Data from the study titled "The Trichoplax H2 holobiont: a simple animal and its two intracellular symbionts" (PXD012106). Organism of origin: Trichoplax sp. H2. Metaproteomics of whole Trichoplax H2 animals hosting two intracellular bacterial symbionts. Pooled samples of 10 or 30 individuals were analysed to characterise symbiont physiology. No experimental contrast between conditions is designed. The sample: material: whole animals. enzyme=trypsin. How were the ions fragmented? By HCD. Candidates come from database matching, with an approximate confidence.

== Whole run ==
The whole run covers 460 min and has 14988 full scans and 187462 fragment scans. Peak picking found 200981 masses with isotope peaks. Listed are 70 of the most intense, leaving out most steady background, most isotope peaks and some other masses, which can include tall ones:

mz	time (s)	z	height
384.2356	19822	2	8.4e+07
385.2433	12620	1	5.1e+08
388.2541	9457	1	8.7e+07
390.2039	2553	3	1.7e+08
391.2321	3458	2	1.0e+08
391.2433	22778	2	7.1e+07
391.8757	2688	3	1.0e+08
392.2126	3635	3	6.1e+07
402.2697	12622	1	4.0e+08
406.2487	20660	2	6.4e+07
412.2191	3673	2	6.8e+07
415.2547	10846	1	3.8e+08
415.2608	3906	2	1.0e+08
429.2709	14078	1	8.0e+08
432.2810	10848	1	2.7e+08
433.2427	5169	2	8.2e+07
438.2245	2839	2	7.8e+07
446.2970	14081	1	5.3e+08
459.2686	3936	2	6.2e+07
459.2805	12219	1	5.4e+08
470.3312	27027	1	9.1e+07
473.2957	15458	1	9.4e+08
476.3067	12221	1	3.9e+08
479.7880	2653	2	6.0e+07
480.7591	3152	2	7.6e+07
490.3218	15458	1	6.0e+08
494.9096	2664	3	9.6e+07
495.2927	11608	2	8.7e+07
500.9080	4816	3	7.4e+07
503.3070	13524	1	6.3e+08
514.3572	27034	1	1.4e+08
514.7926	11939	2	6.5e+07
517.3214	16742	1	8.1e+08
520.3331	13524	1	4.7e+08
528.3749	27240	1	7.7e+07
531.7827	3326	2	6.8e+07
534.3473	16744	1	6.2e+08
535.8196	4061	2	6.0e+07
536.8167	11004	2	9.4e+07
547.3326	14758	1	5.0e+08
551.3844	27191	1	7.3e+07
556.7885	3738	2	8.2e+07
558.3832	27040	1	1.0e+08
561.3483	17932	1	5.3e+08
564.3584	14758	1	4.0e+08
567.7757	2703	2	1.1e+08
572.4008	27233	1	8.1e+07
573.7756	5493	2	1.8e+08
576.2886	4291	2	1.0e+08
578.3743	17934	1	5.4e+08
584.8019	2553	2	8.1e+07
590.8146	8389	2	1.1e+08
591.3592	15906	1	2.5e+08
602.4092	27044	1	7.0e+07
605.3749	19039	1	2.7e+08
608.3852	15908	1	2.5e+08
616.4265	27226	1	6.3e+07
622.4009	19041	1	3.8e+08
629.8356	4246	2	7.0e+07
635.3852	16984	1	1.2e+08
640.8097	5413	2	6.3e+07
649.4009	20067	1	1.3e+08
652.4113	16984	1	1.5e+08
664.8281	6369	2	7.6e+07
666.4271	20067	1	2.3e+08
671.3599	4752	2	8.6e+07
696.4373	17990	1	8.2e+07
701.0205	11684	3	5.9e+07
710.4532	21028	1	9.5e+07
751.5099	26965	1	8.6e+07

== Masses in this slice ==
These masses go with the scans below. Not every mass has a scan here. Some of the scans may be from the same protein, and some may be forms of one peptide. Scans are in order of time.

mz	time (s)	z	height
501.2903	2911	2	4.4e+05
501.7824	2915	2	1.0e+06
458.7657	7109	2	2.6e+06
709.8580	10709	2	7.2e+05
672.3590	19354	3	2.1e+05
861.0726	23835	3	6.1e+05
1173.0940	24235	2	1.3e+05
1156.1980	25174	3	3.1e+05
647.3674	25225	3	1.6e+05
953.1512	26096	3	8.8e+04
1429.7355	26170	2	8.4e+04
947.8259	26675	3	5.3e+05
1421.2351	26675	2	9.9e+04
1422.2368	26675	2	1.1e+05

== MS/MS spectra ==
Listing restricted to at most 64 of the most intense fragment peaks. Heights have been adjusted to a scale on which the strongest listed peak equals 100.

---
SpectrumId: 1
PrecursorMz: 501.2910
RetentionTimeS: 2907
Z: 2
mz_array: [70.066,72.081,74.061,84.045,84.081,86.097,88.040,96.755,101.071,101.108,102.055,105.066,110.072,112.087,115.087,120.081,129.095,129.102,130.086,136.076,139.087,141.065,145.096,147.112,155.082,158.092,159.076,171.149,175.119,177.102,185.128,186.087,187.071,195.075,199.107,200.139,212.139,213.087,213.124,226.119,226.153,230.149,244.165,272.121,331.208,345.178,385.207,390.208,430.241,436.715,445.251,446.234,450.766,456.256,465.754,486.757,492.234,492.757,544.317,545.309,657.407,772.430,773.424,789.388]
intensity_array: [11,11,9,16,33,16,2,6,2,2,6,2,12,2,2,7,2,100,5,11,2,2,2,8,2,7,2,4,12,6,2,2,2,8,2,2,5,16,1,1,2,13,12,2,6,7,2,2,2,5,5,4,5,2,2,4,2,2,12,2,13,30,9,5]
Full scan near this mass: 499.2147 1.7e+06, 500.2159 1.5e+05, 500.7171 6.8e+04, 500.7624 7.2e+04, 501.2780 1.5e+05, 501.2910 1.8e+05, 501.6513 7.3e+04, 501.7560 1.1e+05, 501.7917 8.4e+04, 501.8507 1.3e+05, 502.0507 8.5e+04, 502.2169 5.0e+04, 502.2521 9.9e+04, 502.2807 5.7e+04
Leading candidate: TKDIVNGVR (prob. 99%)
Protein: F-actin-capping protein subunit beta (TRIADDRAFT_64014, B3RZI5, Trichoplax adhaerens)
Peak assignments: 84.081 [Imm-K-NH3]; 772.430 [y7]; 86.097 [Imm-L/I]; 230.149 [b2]; 657.407 [y6]; 175.119 [y1]; 544.317 [y5]; 72.081 [Imm-V]; 74.061 [a1]; 345.178 [b3]; 158.092 [y1-NH3]; 331.208 [y3]; 445.251 [y4]; 450.766 [y8(2+)]; 212.139 [b2-H2O]; 88.040 [Imm-D]; 112.087 [Imm-R-NH3]; 101.108 [Imm-K]; 213.124 [b2-NH3]

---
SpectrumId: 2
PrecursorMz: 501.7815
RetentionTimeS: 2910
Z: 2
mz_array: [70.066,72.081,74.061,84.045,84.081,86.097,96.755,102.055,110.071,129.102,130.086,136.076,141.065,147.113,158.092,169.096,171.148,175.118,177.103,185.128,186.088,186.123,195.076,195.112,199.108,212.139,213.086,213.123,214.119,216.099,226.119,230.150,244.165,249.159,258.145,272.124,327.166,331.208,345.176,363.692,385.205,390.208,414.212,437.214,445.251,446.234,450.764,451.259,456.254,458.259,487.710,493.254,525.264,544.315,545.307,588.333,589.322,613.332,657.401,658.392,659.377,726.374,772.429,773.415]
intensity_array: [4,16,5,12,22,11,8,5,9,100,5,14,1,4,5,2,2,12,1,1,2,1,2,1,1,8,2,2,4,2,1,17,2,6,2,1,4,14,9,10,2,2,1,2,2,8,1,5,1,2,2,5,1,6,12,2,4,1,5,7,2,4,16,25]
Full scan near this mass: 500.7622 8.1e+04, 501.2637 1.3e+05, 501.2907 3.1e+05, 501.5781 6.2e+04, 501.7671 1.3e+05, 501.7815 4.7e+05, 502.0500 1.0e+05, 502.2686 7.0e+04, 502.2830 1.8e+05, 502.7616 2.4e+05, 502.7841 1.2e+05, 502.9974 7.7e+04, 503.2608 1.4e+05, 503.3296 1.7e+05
Against scan 1, this peptide measures about 0.98 Da heavier. The peaks in common include scan 1's b2, b3, y1 and y3. Shifted by that mass, divided by the ion's charge: that scan's y4 to 446.234, y5 to 545.307, y6 to 658.392, y7 to 773.415, y8(2+) to 451.259.
Leading candidate: TKDIVN[Deamidated]GVR (prob. 98%)
Protein: F-actin-capping protein subunit beta (TRIADDRAFT_64014, B3RZI5, Trichoplax adhaerens)
Peak assignments: 773.415 [y7]; 84.081 [Imm-K-NH3]; 230.150 [b2]; 72.081 [Imm-V]; 331.208 [y3]; 175.118 [y1]; 545.307 [y5]; 86.097 [Imm-L/I]; 345.176 [b3]; 212.139 [b2-H2O]; 446.234 [y4]; 658.392 [y6]; 158.092 [y1-NH3]; 451.259 [y8(2+)]; 74.061 [a1]; 327.166 [b3-H2O]; 385.205 [internal-IVN[Deamidated]G]; 213.123 [b2-NH3]; 458.259 [b4]; 272.124 [internal-VN[Deamidated]G]

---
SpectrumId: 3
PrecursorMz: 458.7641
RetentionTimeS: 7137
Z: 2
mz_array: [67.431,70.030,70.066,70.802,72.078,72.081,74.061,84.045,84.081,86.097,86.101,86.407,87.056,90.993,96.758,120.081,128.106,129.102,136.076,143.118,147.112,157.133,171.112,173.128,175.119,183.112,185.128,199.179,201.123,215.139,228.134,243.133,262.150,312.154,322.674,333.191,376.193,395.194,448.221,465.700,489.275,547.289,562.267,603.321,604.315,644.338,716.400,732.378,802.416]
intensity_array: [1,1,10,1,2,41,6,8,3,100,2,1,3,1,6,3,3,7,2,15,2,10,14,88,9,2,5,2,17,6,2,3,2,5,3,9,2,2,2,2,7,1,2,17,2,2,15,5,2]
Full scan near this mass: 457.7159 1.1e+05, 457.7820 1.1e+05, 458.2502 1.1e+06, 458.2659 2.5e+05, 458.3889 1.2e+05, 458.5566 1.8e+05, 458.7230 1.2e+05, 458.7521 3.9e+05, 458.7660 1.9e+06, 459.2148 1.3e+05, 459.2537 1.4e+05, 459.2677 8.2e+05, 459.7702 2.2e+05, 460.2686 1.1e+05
Leading candidate: SILNLNSR (prob. 99%)
Protein: F-actin-capping protein subunit beta (TRIADDRAFT_64014, B3RZI5, Trichoplax adhaerens)
Peak assignments: 86.097 [Imm-L/I]; 173.128 [a2]; 201.123 [b2]; 603.321 [y5]; 716.400 [y6]; 175.119 [y1]; 489.275 [y4]; 87.056 [Imm-N]; 228.134 [internal-LN]; 376.193 [y3]; 262.150 [y2]; 183.112 [b2-H2O]

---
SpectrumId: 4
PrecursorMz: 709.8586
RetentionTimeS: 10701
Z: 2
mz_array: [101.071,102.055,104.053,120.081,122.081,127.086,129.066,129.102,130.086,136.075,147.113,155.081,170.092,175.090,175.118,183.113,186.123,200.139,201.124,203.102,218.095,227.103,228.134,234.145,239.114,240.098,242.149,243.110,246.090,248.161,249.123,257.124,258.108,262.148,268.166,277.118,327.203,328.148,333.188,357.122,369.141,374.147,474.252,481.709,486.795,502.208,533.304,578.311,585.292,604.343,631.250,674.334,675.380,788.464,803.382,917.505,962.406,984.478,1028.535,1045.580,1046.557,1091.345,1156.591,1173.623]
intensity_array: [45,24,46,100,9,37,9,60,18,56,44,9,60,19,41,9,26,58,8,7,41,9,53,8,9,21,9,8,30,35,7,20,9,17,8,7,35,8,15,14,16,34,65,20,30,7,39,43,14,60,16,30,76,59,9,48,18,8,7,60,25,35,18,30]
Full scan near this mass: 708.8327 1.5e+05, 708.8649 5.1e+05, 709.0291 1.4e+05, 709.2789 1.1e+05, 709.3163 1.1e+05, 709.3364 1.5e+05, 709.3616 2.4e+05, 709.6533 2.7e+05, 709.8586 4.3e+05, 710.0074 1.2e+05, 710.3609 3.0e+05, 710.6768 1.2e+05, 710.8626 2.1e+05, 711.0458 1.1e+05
Leading candidate: NMQQELAASLASR (prob. 99%)
Protein: F-actin-capping protein subunit beta (TRIADDRAFT_64014, B3RZI5, Trichoplax adhaerens)
Peak assignments: 675.380 [y7]; 604.343 [y6]; 788.464 [y8]; 917.505 [y9]; 104.053 [Imm-M]; 101.071 [Imm-Q]; 578.311 [y11-H2O(2+)]; 218.095 [a2]; 175.118 [y1]; 533.304 [y5]; 374.147 [b3]; 1173.623 [y11]; 246.090 [b2]; 102.055 [Imm-E]; 1156.591 [y11-NH3]; 262.148 [y2]; 631.250 [b5]; 333.188 [y3]; 357.122 [b3-NH3]; 1028.535 [y10-NH3]; 502.208 [b4]

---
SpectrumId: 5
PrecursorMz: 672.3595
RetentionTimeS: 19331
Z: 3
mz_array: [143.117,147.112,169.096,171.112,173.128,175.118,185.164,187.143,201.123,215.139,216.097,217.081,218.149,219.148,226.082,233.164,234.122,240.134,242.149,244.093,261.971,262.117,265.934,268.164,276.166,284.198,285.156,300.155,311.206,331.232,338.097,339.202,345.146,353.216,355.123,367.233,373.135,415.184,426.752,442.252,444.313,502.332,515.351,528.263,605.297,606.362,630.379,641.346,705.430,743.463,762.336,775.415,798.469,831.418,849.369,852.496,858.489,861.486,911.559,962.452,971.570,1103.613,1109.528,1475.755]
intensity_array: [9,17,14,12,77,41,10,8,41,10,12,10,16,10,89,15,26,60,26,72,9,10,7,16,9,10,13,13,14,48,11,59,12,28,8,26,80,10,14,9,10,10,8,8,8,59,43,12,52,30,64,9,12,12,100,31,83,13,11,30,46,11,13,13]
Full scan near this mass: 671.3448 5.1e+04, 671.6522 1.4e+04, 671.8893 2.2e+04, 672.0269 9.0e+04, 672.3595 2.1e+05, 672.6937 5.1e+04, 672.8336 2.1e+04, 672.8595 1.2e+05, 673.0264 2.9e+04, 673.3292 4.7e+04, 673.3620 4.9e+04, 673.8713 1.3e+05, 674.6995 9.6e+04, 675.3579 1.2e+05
Leading candidate: no reliable match

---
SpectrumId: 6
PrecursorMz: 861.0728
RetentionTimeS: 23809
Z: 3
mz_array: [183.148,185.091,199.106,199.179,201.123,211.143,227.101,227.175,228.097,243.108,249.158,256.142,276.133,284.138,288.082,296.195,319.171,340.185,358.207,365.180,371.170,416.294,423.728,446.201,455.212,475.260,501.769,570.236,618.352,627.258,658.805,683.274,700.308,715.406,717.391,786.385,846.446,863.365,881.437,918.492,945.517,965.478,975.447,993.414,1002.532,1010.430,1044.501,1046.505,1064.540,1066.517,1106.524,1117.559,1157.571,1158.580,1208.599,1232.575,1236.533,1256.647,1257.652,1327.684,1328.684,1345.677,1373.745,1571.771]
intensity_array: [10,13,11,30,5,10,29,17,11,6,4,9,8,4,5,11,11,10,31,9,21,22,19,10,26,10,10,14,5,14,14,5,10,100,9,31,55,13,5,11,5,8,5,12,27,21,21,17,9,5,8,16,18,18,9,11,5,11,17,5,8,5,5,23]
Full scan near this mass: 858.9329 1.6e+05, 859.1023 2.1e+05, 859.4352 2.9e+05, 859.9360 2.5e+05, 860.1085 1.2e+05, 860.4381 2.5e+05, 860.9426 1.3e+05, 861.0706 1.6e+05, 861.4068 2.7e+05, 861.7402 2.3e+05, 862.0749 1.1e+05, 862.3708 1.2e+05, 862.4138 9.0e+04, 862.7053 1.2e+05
Leading candidate: SPWSNQYFPELDDGVMPSDKLR (prob. 99%)
Protein: F-actin-capping protein subunit beta (TRIADDRAFT_64014, B3RZI5, Trichoplax adhaerens)
Peak assignments: 715.406 [y6]; 846.446 [y7]; 358.207 [y6(2+)]; 786.385 [y14(2+)]; 227.101 [internal-PE]; 1002.532 [y9]; 455.212 [internal-PELD]; 1571.771 [y14]; 416.294 [y3]; 1010.430 [b8]; 371.170 [b3]; 423.728 [y7(2+)]; 1117.559 [y10]; 570.236 [internal-PELDD]; 627.258 [internal-PELDDG]; 185.091 [b2]; 863.365 [b7]; 993.414 [b8-NH3]; 199.106 [internal-PE-CO]; 1232.575 [y11]; 501.769 [y9(2+)]; 340.185 [internal-PEL]; 700.308 [b6]; 256.142 [internal-PW-CO]; 243.108 [internal-NQ]; 288.082 [internal-DDG]; 945.517 [y8]; 1236.533 [b10]; 618.352 [y5]; 1345.677 [y12]; 683.274 [b6-NH3]; 284.138 [internal-PW]

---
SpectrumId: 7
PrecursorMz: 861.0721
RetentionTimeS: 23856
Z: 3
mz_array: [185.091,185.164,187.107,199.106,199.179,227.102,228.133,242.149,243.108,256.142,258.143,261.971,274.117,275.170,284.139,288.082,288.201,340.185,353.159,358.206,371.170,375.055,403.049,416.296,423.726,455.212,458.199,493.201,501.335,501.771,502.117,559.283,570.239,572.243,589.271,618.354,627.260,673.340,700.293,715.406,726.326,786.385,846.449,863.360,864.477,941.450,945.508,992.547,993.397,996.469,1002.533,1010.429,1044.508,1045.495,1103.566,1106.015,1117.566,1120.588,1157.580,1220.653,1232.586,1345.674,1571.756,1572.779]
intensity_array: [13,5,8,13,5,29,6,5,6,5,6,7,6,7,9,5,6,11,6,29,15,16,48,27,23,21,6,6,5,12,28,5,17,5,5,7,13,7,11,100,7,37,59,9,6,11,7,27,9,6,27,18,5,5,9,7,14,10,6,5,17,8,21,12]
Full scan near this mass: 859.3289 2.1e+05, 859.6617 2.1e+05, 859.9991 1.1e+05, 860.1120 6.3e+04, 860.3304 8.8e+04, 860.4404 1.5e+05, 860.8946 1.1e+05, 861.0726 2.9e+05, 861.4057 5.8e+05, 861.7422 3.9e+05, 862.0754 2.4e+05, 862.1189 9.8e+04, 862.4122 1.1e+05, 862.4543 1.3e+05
Same precursor as scan 6. The peaks in common include scan 6's y8, y9, y9(2+), y10, y11, y12, y14 and y14(2+).
Leading candidate: SPWSNQYFPELDDGVMPSDKLR (prob. 99%)
Protein: F-actin-capping protein subunit beta (TRIADDRAFT_64014, B3RZI5, Trichoplax adhaerens)
Peak assignments: 715.406 [y6]; 846.449 [y7]; 786.385 [y14(2+)]; 358.206 [y6(2+)]; 227.102 [internal-PE]; 1002.533 [y9]; 416.296 [y3]; 423.726 [y7(2+)]; 455.212 [internal-PELD]; 1571.756 [y14]; 1010.429 [b8]; 1232.586 [y11]; 570.239 [internal-PELDD]; 371.170 [b3]; 1117.566 [y10]; 627.260 [internal-PELDDG]; 199.106 [internal-PE-CO]; 185.091 [b2]; 501.771 [y9(2+)]; 700.293 [b6]; 340.185 [internal-PEL]; 941.450 [y16(2+)]; 863.360 [b7]; 993.397 [b8-NH3]; 284.139 [internal-PW]; 1345.674 [y12]; 618.354 [y5]; 945.508 [y8]; 1106.015 [y19(2+)]; 673.340 [y12(2+)]; 288.201 [y2]; 243.108 [internal-NQ]; 458.199 [b4]; 274.117 [internal-WS]; 493.201 [internal-SNQY]; 353.159 [b3-H2O]; 996.469 [y17-H2O(2+)]; 256.142 [internal-PW-CO]; 572.243 [b5]; 559.283 [y10(2+)]; 288.082 [internal-DDG]

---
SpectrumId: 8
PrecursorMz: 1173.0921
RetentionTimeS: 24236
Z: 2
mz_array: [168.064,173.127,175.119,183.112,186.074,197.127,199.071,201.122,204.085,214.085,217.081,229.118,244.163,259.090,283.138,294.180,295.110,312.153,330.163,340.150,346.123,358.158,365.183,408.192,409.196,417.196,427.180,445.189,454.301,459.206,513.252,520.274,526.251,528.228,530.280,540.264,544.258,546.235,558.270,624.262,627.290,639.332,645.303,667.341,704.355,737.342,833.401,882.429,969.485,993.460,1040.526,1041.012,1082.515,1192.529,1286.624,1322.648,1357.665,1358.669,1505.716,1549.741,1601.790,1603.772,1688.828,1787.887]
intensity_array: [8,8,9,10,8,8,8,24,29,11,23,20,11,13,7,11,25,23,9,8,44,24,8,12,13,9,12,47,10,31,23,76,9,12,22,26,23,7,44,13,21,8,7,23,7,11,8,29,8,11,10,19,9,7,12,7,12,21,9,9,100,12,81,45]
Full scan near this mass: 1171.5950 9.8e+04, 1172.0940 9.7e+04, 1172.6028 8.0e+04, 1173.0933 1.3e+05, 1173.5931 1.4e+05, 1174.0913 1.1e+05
Leading candidate: LSEEVVSPFAIYQSQFPEFK (prob. 99%)
Protein: BAR domain-containing protein (TRIADDRAFT_31132, B3S8L5, Trichoplax adhaerens)
Peak assignments: 1601.790 [y13]; 1688.828 [y14]; 520.274 [y4]; 445.189 [internal-SEEV]; 1787.887 [y15]; 346.123 [internal-SEE]; 558.270 [b5]; 459.206 [b4]; 882.429 [y7]; 540.264 [b5-H2O]; 201.122 [b2]; 358.158 [internal-EEV]; 667.341 [y5]; 217.081 [internal-SE]; 312.153 [b3-H2O]; 530.280 [a5]; 229.118 [internal-EV]; 259.090 [internal-EE]; 1286.624 [y10]; 1357.665 [y11]; 993.460 [y8-NH3]; 294.180 [y2]; 183.112 [b2-H2O]; 330.163 [b3]; 173.127 [a2]; 340.150 [internal-EEV-H2O]; 639.332 [b6-H2O]; 199.071 [internal-SE-H2O]

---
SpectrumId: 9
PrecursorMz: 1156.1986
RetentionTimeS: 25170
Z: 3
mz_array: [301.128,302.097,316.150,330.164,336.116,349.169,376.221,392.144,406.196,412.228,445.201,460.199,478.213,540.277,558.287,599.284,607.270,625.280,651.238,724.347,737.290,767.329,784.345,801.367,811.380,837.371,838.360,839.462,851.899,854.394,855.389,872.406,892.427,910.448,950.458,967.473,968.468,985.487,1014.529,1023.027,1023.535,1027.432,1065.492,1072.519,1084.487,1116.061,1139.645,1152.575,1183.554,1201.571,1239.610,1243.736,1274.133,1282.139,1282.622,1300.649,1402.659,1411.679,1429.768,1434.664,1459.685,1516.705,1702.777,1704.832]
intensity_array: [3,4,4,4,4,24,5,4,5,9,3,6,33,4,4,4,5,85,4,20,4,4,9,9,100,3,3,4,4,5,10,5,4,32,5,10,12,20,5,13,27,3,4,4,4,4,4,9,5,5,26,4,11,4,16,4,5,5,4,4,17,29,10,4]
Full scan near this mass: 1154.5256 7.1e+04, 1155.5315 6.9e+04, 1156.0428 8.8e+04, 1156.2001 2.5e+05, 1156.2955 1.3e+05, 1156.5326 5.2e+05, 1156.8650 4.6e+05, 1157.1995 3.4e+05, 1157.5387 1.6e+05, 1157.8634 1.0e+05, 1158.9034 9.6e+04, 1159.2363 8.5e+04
Leading candidate: TAASNLNEAISEVYDGEWGGYSELVSVFEDSK (prob. 99%)
Protein: BAR domain-containing protein (TRIADDRAFT_31132, B3S8L5, Trichoplax adhaerens)
Peak assignments: 811.380 [y7]; 625.280 [y5]; 478.213 [y4]; 910.448 [y8]; 1516.705 [y14]; 1023.535 [y9]; 1239.610 [y11]; 349.169 [y3]; 985.487 [b10]; 724.347 [y6]; 1459.685 [y13]; 1282.622 [b13-H2O]; 968.468 [b10-NH3]; 1702.777 [y15]; 967.473 [b10-H2O]; 855.389 [b9-NH3]; 784.345 [b8-NH3]; 1152.575 [y10]; 801.367 [b8]; 460.199 [y4-H2O]; 1402.659 [y12]; 607.270 [y5-H2O]; 872.406 [b9]; 1183.554 [b12-H2O]; 1201.571 [b12]; 854.394 [b9-H2O]; 406.196 [y7(2+)]; 392.144 [internal-FED]; 540.277 [b6-H2O]; 316.150 [internal-SEV]; 892.427 [y8-H2O]; 851.899 [y15(2+)]; 558.287 [b6]; 1072.519 [b11]; 330.164 [internal-ISE]; 336.116 [internal-YDG]; 302.097 [internal-DGE]; 1300.649 [b13]; 301.128 [internal-WGG]; 445.201 [b5]

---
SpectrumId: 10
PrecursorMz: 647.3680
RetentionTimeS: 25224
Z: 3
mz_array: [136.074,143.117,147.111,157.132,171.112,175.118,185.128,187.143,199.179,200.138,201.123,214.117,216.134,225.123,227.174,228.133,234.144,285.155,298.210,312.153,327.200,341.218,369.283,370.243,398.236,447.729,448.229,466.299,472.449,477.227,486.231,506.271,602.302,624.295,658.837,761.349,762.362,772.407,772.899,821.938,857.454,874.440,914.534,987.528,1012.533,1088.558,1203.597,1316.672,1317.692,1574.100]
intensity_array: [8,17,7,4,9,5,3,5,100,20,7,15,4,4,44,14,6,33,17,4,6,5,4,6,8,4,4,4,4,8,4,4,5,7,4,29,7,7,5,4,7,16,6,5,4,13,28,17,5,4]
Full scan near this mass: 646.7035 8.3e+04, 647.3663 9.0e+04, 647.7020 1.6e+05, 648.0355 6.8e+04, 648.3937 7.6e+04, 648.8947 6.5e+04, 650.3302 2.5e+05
Leading candidate: ILAVNLLDTIIHFNESK (prob. 99%)
Protein: Importin N-terminal domain-containing protein (TRIADDRAFT_56375, B3RXY7, Trichoplax adhaerens)
Peak assignments: 199.179 [a2]; 227.174 [b2]; 285.155 [internal-AVN]; 761.349 [y6]; 1203.597 [y10]; 200.138 [internal-NL-CO]; 143.117 [internal-AV-CO]; 298.210 [b3]; 1316.672 [y11]; 874.440 [y7]; 214.117 [internal-VN]; 228.133 [internal-NL]; 1088.558 [y9]; 171.112 [internal-AV]; 477.227 [y4]; 398.236 [internal-LAVN]; 772.407 [y13(2+)]; 857.454 [y15(2+)]; 147.111 [y1]; 624.295 [y5]; 234.144 [y2]; 327.200 [internal-VNL]; 341.218 [internal-NLL]; 987.528 [y8]; 602.302 [y10(2+)]; 658.837 [y11(2+)]; 821.938 [y14(2+)]; 157.132 [internal-LA-CO]; 216.134 [y2-H2O]; 185.128 [internal-LA]

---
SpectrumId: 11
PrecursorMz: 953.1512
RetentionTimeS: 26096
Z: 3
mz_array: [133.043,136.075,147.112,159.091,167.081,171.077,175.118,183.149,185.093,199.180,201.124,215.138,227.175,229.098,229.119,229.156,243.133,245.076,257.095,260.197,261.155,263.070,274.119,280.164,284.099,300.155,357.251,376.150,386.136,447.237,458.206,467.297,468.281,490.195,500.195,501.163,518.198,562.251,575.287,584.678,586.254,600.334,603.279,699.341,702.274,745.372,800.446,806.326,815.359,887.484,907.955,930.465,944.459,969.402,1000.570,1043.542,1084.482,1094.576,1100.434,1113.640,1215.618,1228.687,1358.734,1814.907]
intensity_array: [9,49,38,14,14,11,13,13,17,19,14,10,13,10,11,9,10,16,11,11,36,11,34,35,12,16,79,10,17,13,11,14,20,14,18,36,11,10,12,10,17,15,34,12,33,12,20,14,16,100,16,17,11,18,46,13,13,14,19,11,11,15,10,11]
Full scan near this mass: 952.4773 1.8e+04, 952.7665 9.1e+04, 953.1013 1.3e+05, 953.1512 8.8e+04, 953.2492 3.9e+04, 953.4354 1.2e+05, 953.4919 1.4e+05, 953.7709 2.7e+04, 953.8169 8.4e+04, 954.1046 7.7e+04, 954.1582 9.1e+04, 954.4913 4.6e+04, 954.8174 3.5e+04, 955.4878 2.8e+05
Leading candidate: NLM[Oxidation]DLIDLVPSLC[Carbamidomethyl]EDLLSSIDQPLK (prob. 90%)
Protein: F-actin-capping protein subunit beta (TRIADDRAFT_64014, B3RZI5, Trichoplax adhaerens)
Peak assignments: 887.484 [y8]; 357.251 [y3]; 1000.570 [y9]; 147.112 [y1]; 603.279 [b5]; 702.274 [internal-PSLC[Carbamidomethyl]ED]; 800.446 [y7]; 468.281 [y4-NH3]; 586.254 [b5-NH3]; 907.955 [y16(2+)]; 1228.687 [y11]; 600.334 [y5]; 467.297 [y4-H2O]; 490.195 [b4]; 1043.542 [b9]; 699.341 [b6-NH3]; 575.287 [a5]; 1814.907 [y16]; 260.197 [y2]; 1113.640 [y10]; 944.459 [b8]; 458.206 [internal-PSLC[Carbamidomethyl]]; 376.150 [internal-LM[Oxidation]D]; 133.043 [Imm-C(cam)]

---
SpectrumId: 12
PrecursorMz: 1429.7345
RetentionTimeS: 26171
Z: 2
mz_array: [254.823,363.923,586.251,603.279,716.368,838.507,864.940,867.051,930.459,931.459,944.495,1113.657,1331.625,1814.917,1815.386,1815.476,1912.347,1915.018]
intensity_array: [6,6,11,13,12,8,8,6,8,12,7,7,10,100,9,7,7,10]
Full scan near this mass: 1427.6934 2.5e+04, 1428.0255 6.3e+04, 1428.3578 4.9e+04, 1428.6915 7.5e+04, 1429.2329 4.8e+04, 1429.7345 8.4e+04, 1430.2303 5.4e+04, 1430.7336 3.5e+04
Leading candidate: NLM[Oxidation]DLIDLVPSLC[Carbamidomethyl]EDLLSSIDQPLK via the M+1 peak (prob. 60%)
Protein: F-actin-capping protein subunit beta (TRIADDRAFT_64014, B3RZI5, Trichoplax adhaerens), if the peptide is right
Peak assignments: 1814.917 [y16]; 603.279 [b5]; 716.368 [b6]; 586.251 [b5-NH3]; 1113.657 [y10]

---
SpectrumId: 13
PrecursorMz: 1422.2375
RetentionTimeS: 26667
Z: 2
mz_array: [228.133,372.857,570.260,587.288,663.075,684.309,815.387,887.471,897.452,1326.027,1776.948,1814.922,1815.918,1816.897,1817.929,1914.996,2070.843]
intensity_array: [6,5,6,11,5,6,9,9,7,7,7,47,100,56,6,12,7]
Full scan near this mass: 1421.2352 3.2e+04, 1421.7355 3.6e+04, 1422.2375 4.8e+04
Leading candidate: NLMDLIDLVPSLC[Carbamidomethyl]EDLLSSIDQPLK via the M+2 peak (prob. 60%)
Protein: F-actin-capping protein subunit beta (TRIADDRAFT_64014, B3RZI5, Trichoplax adhaerens), if the peptide is right
Peak assignments: 1815.918 [y16 M+1]; 1814.922 [y16]; 587.288 [b5]; 887.471 [y8]; 815.387 [b7]; 570.260 [b5-NH3]; 228.133 [b2]

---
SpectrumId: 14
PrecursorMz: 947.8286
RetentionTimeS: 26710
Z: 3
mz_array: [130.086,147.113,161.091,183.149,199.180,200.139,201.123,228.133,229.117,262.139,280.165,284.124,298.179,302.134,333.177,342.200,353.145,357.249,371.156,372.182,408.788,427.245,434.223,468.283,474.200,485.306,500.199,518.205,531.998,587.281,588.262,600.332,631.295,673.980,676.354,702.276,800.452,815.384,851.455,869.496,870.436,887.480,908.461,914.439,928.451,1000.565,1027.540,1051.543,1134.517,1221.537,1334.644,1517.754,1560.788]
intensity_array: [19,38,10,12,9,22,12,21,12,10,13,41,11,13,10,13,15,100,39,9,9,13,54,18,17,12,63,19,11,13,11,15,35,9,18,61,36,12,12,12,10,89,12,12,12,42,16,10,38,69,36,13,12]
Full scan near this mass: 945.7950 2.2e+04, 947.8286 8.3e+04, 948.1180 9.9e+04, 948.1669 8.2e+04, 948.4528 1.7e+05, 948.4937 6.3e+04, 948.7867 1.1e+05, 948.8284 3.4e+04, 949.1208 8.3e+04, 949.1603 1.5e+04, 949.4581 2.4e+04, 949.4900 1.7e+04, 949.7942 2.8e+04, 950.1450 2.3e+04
Relative to scan 11, the neutral mass is about 15.97 Da lighter. The peaks in common include that scan's y1, y3, y5, y7, y8 and y9.
Leading candidate: NLMDLIDLVPSLC[Carbamidomethyl]EDLLSSIDQPLK (prob. 99%)
Protein: F-actin-capping protein subunit beta (TRIADDRAFT_64014, B3RZI5, Trichoplax adhaerens)
Peak assignments: 357.249 [y3]; 887.480 [y8]; 702.276 [internal-PSLC[Carbamidomethyl]ED]; 1000.565 [y9]; 147.113 [y1]; 800.452 [y7]; 200.139 [a2]; 228.133 [b2]; 130.086 [y1-NH3]; 468.283 [y4-NH3]; 474.200 [b4]; 1027.540 [b9]; 600.332 [y5]; 587.281 [b5]; 1517.754 [y13]; 342.200 [internal-DLI]; 485.306 [y4]; 815.384 [b7]

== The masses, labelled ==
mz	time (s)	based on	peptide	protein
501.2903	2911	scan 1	TKDIVNGVR	F-actin-capping protein subunit beta (B3RZI5)
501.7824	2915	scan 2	TKDIVN[Deamidated]GVR	F-actin-capping protein subunit beta (B3RZI5)
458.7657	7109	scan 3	SILNLNSR	F-actin-capping protein subunit beta (B3RZI5)
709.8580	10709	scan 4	NMQQELAASLASR	F-actin-capping protein subunit beta (B3RZI5)
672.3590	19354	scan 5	unknown	-
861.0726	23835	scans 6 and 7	SPWSNQYFPELDDGVMPSDKLR	F-actin-capping protein subunit beta (B3RZI5)
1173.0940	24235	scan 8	LSEEVVSPFAIYQSQFPEFK	BAR domain-containing protein (B3S8L5)
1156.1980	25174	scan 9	TAASNLNEAISEVYDGEWGGYSELVSVFEDSK	BAR domain-containing protein (B3S8L5)
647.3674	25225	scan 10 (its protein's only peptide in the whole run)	ILAVNLLDTIIHFNESK	Importin N-terminal domain-containing protein (B3RXY7) (rests on one peptide)
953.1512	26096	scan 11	NLM[Oxidation]DLIDLVPSLC[Carbamidomethyl]EDLLSSIDQPLK	F-actin-capping protein subunit beta (B3RZI5)
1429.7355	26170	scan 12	NLM[Oxidation]DLIDLVPSLC[Carbamidomethyl]EDLLSSIDQPLK via the M+1 peak (uncertain)	F-actin-capping protein subunit beta (B3RZI5), if the peptide is right
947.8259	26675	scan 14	NLMDLIDLVPSLC[Carbamidomethyl]EDLLSSIDQPLK	F-actin-capping protein subunit beta (B3RZI5)
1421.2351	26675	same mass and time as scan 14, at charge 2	NLMDLIDLVPSLC[Carbamidomethyl]EDLLSSIDQPLK	F-actin-capping protein subunit beta (B3RZI5)
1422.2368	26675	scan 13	NLMDLIDLVPSLC[Carbamidomethyl]EDLLSSIDQPLK via the M+2 peak (uncertain)	F-actin-capping protein subunit beta (B3RZI5), if the peptide is right

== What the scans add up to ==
- Scans 1, 2, 3, 4, 6, 7, 11 and 14: 5 peptides of F-actin-capping protein subunit beta (TRIADDRAFT_64014, B3RZI5, Trichoplax adhaerens). These scans cover residues 41-65, 90-111, 253-269 and 274-286 of its 291 residues. Scans 12 and 13 may belong here too.
- Scans 8 and 9: 2 peptides of BAR domain-containing protein (TRIADDRAFT_31132, B3S8L5, Trichoplax adhaerens). These scans cover residues 49-80 and 90-109 of its 225 residues.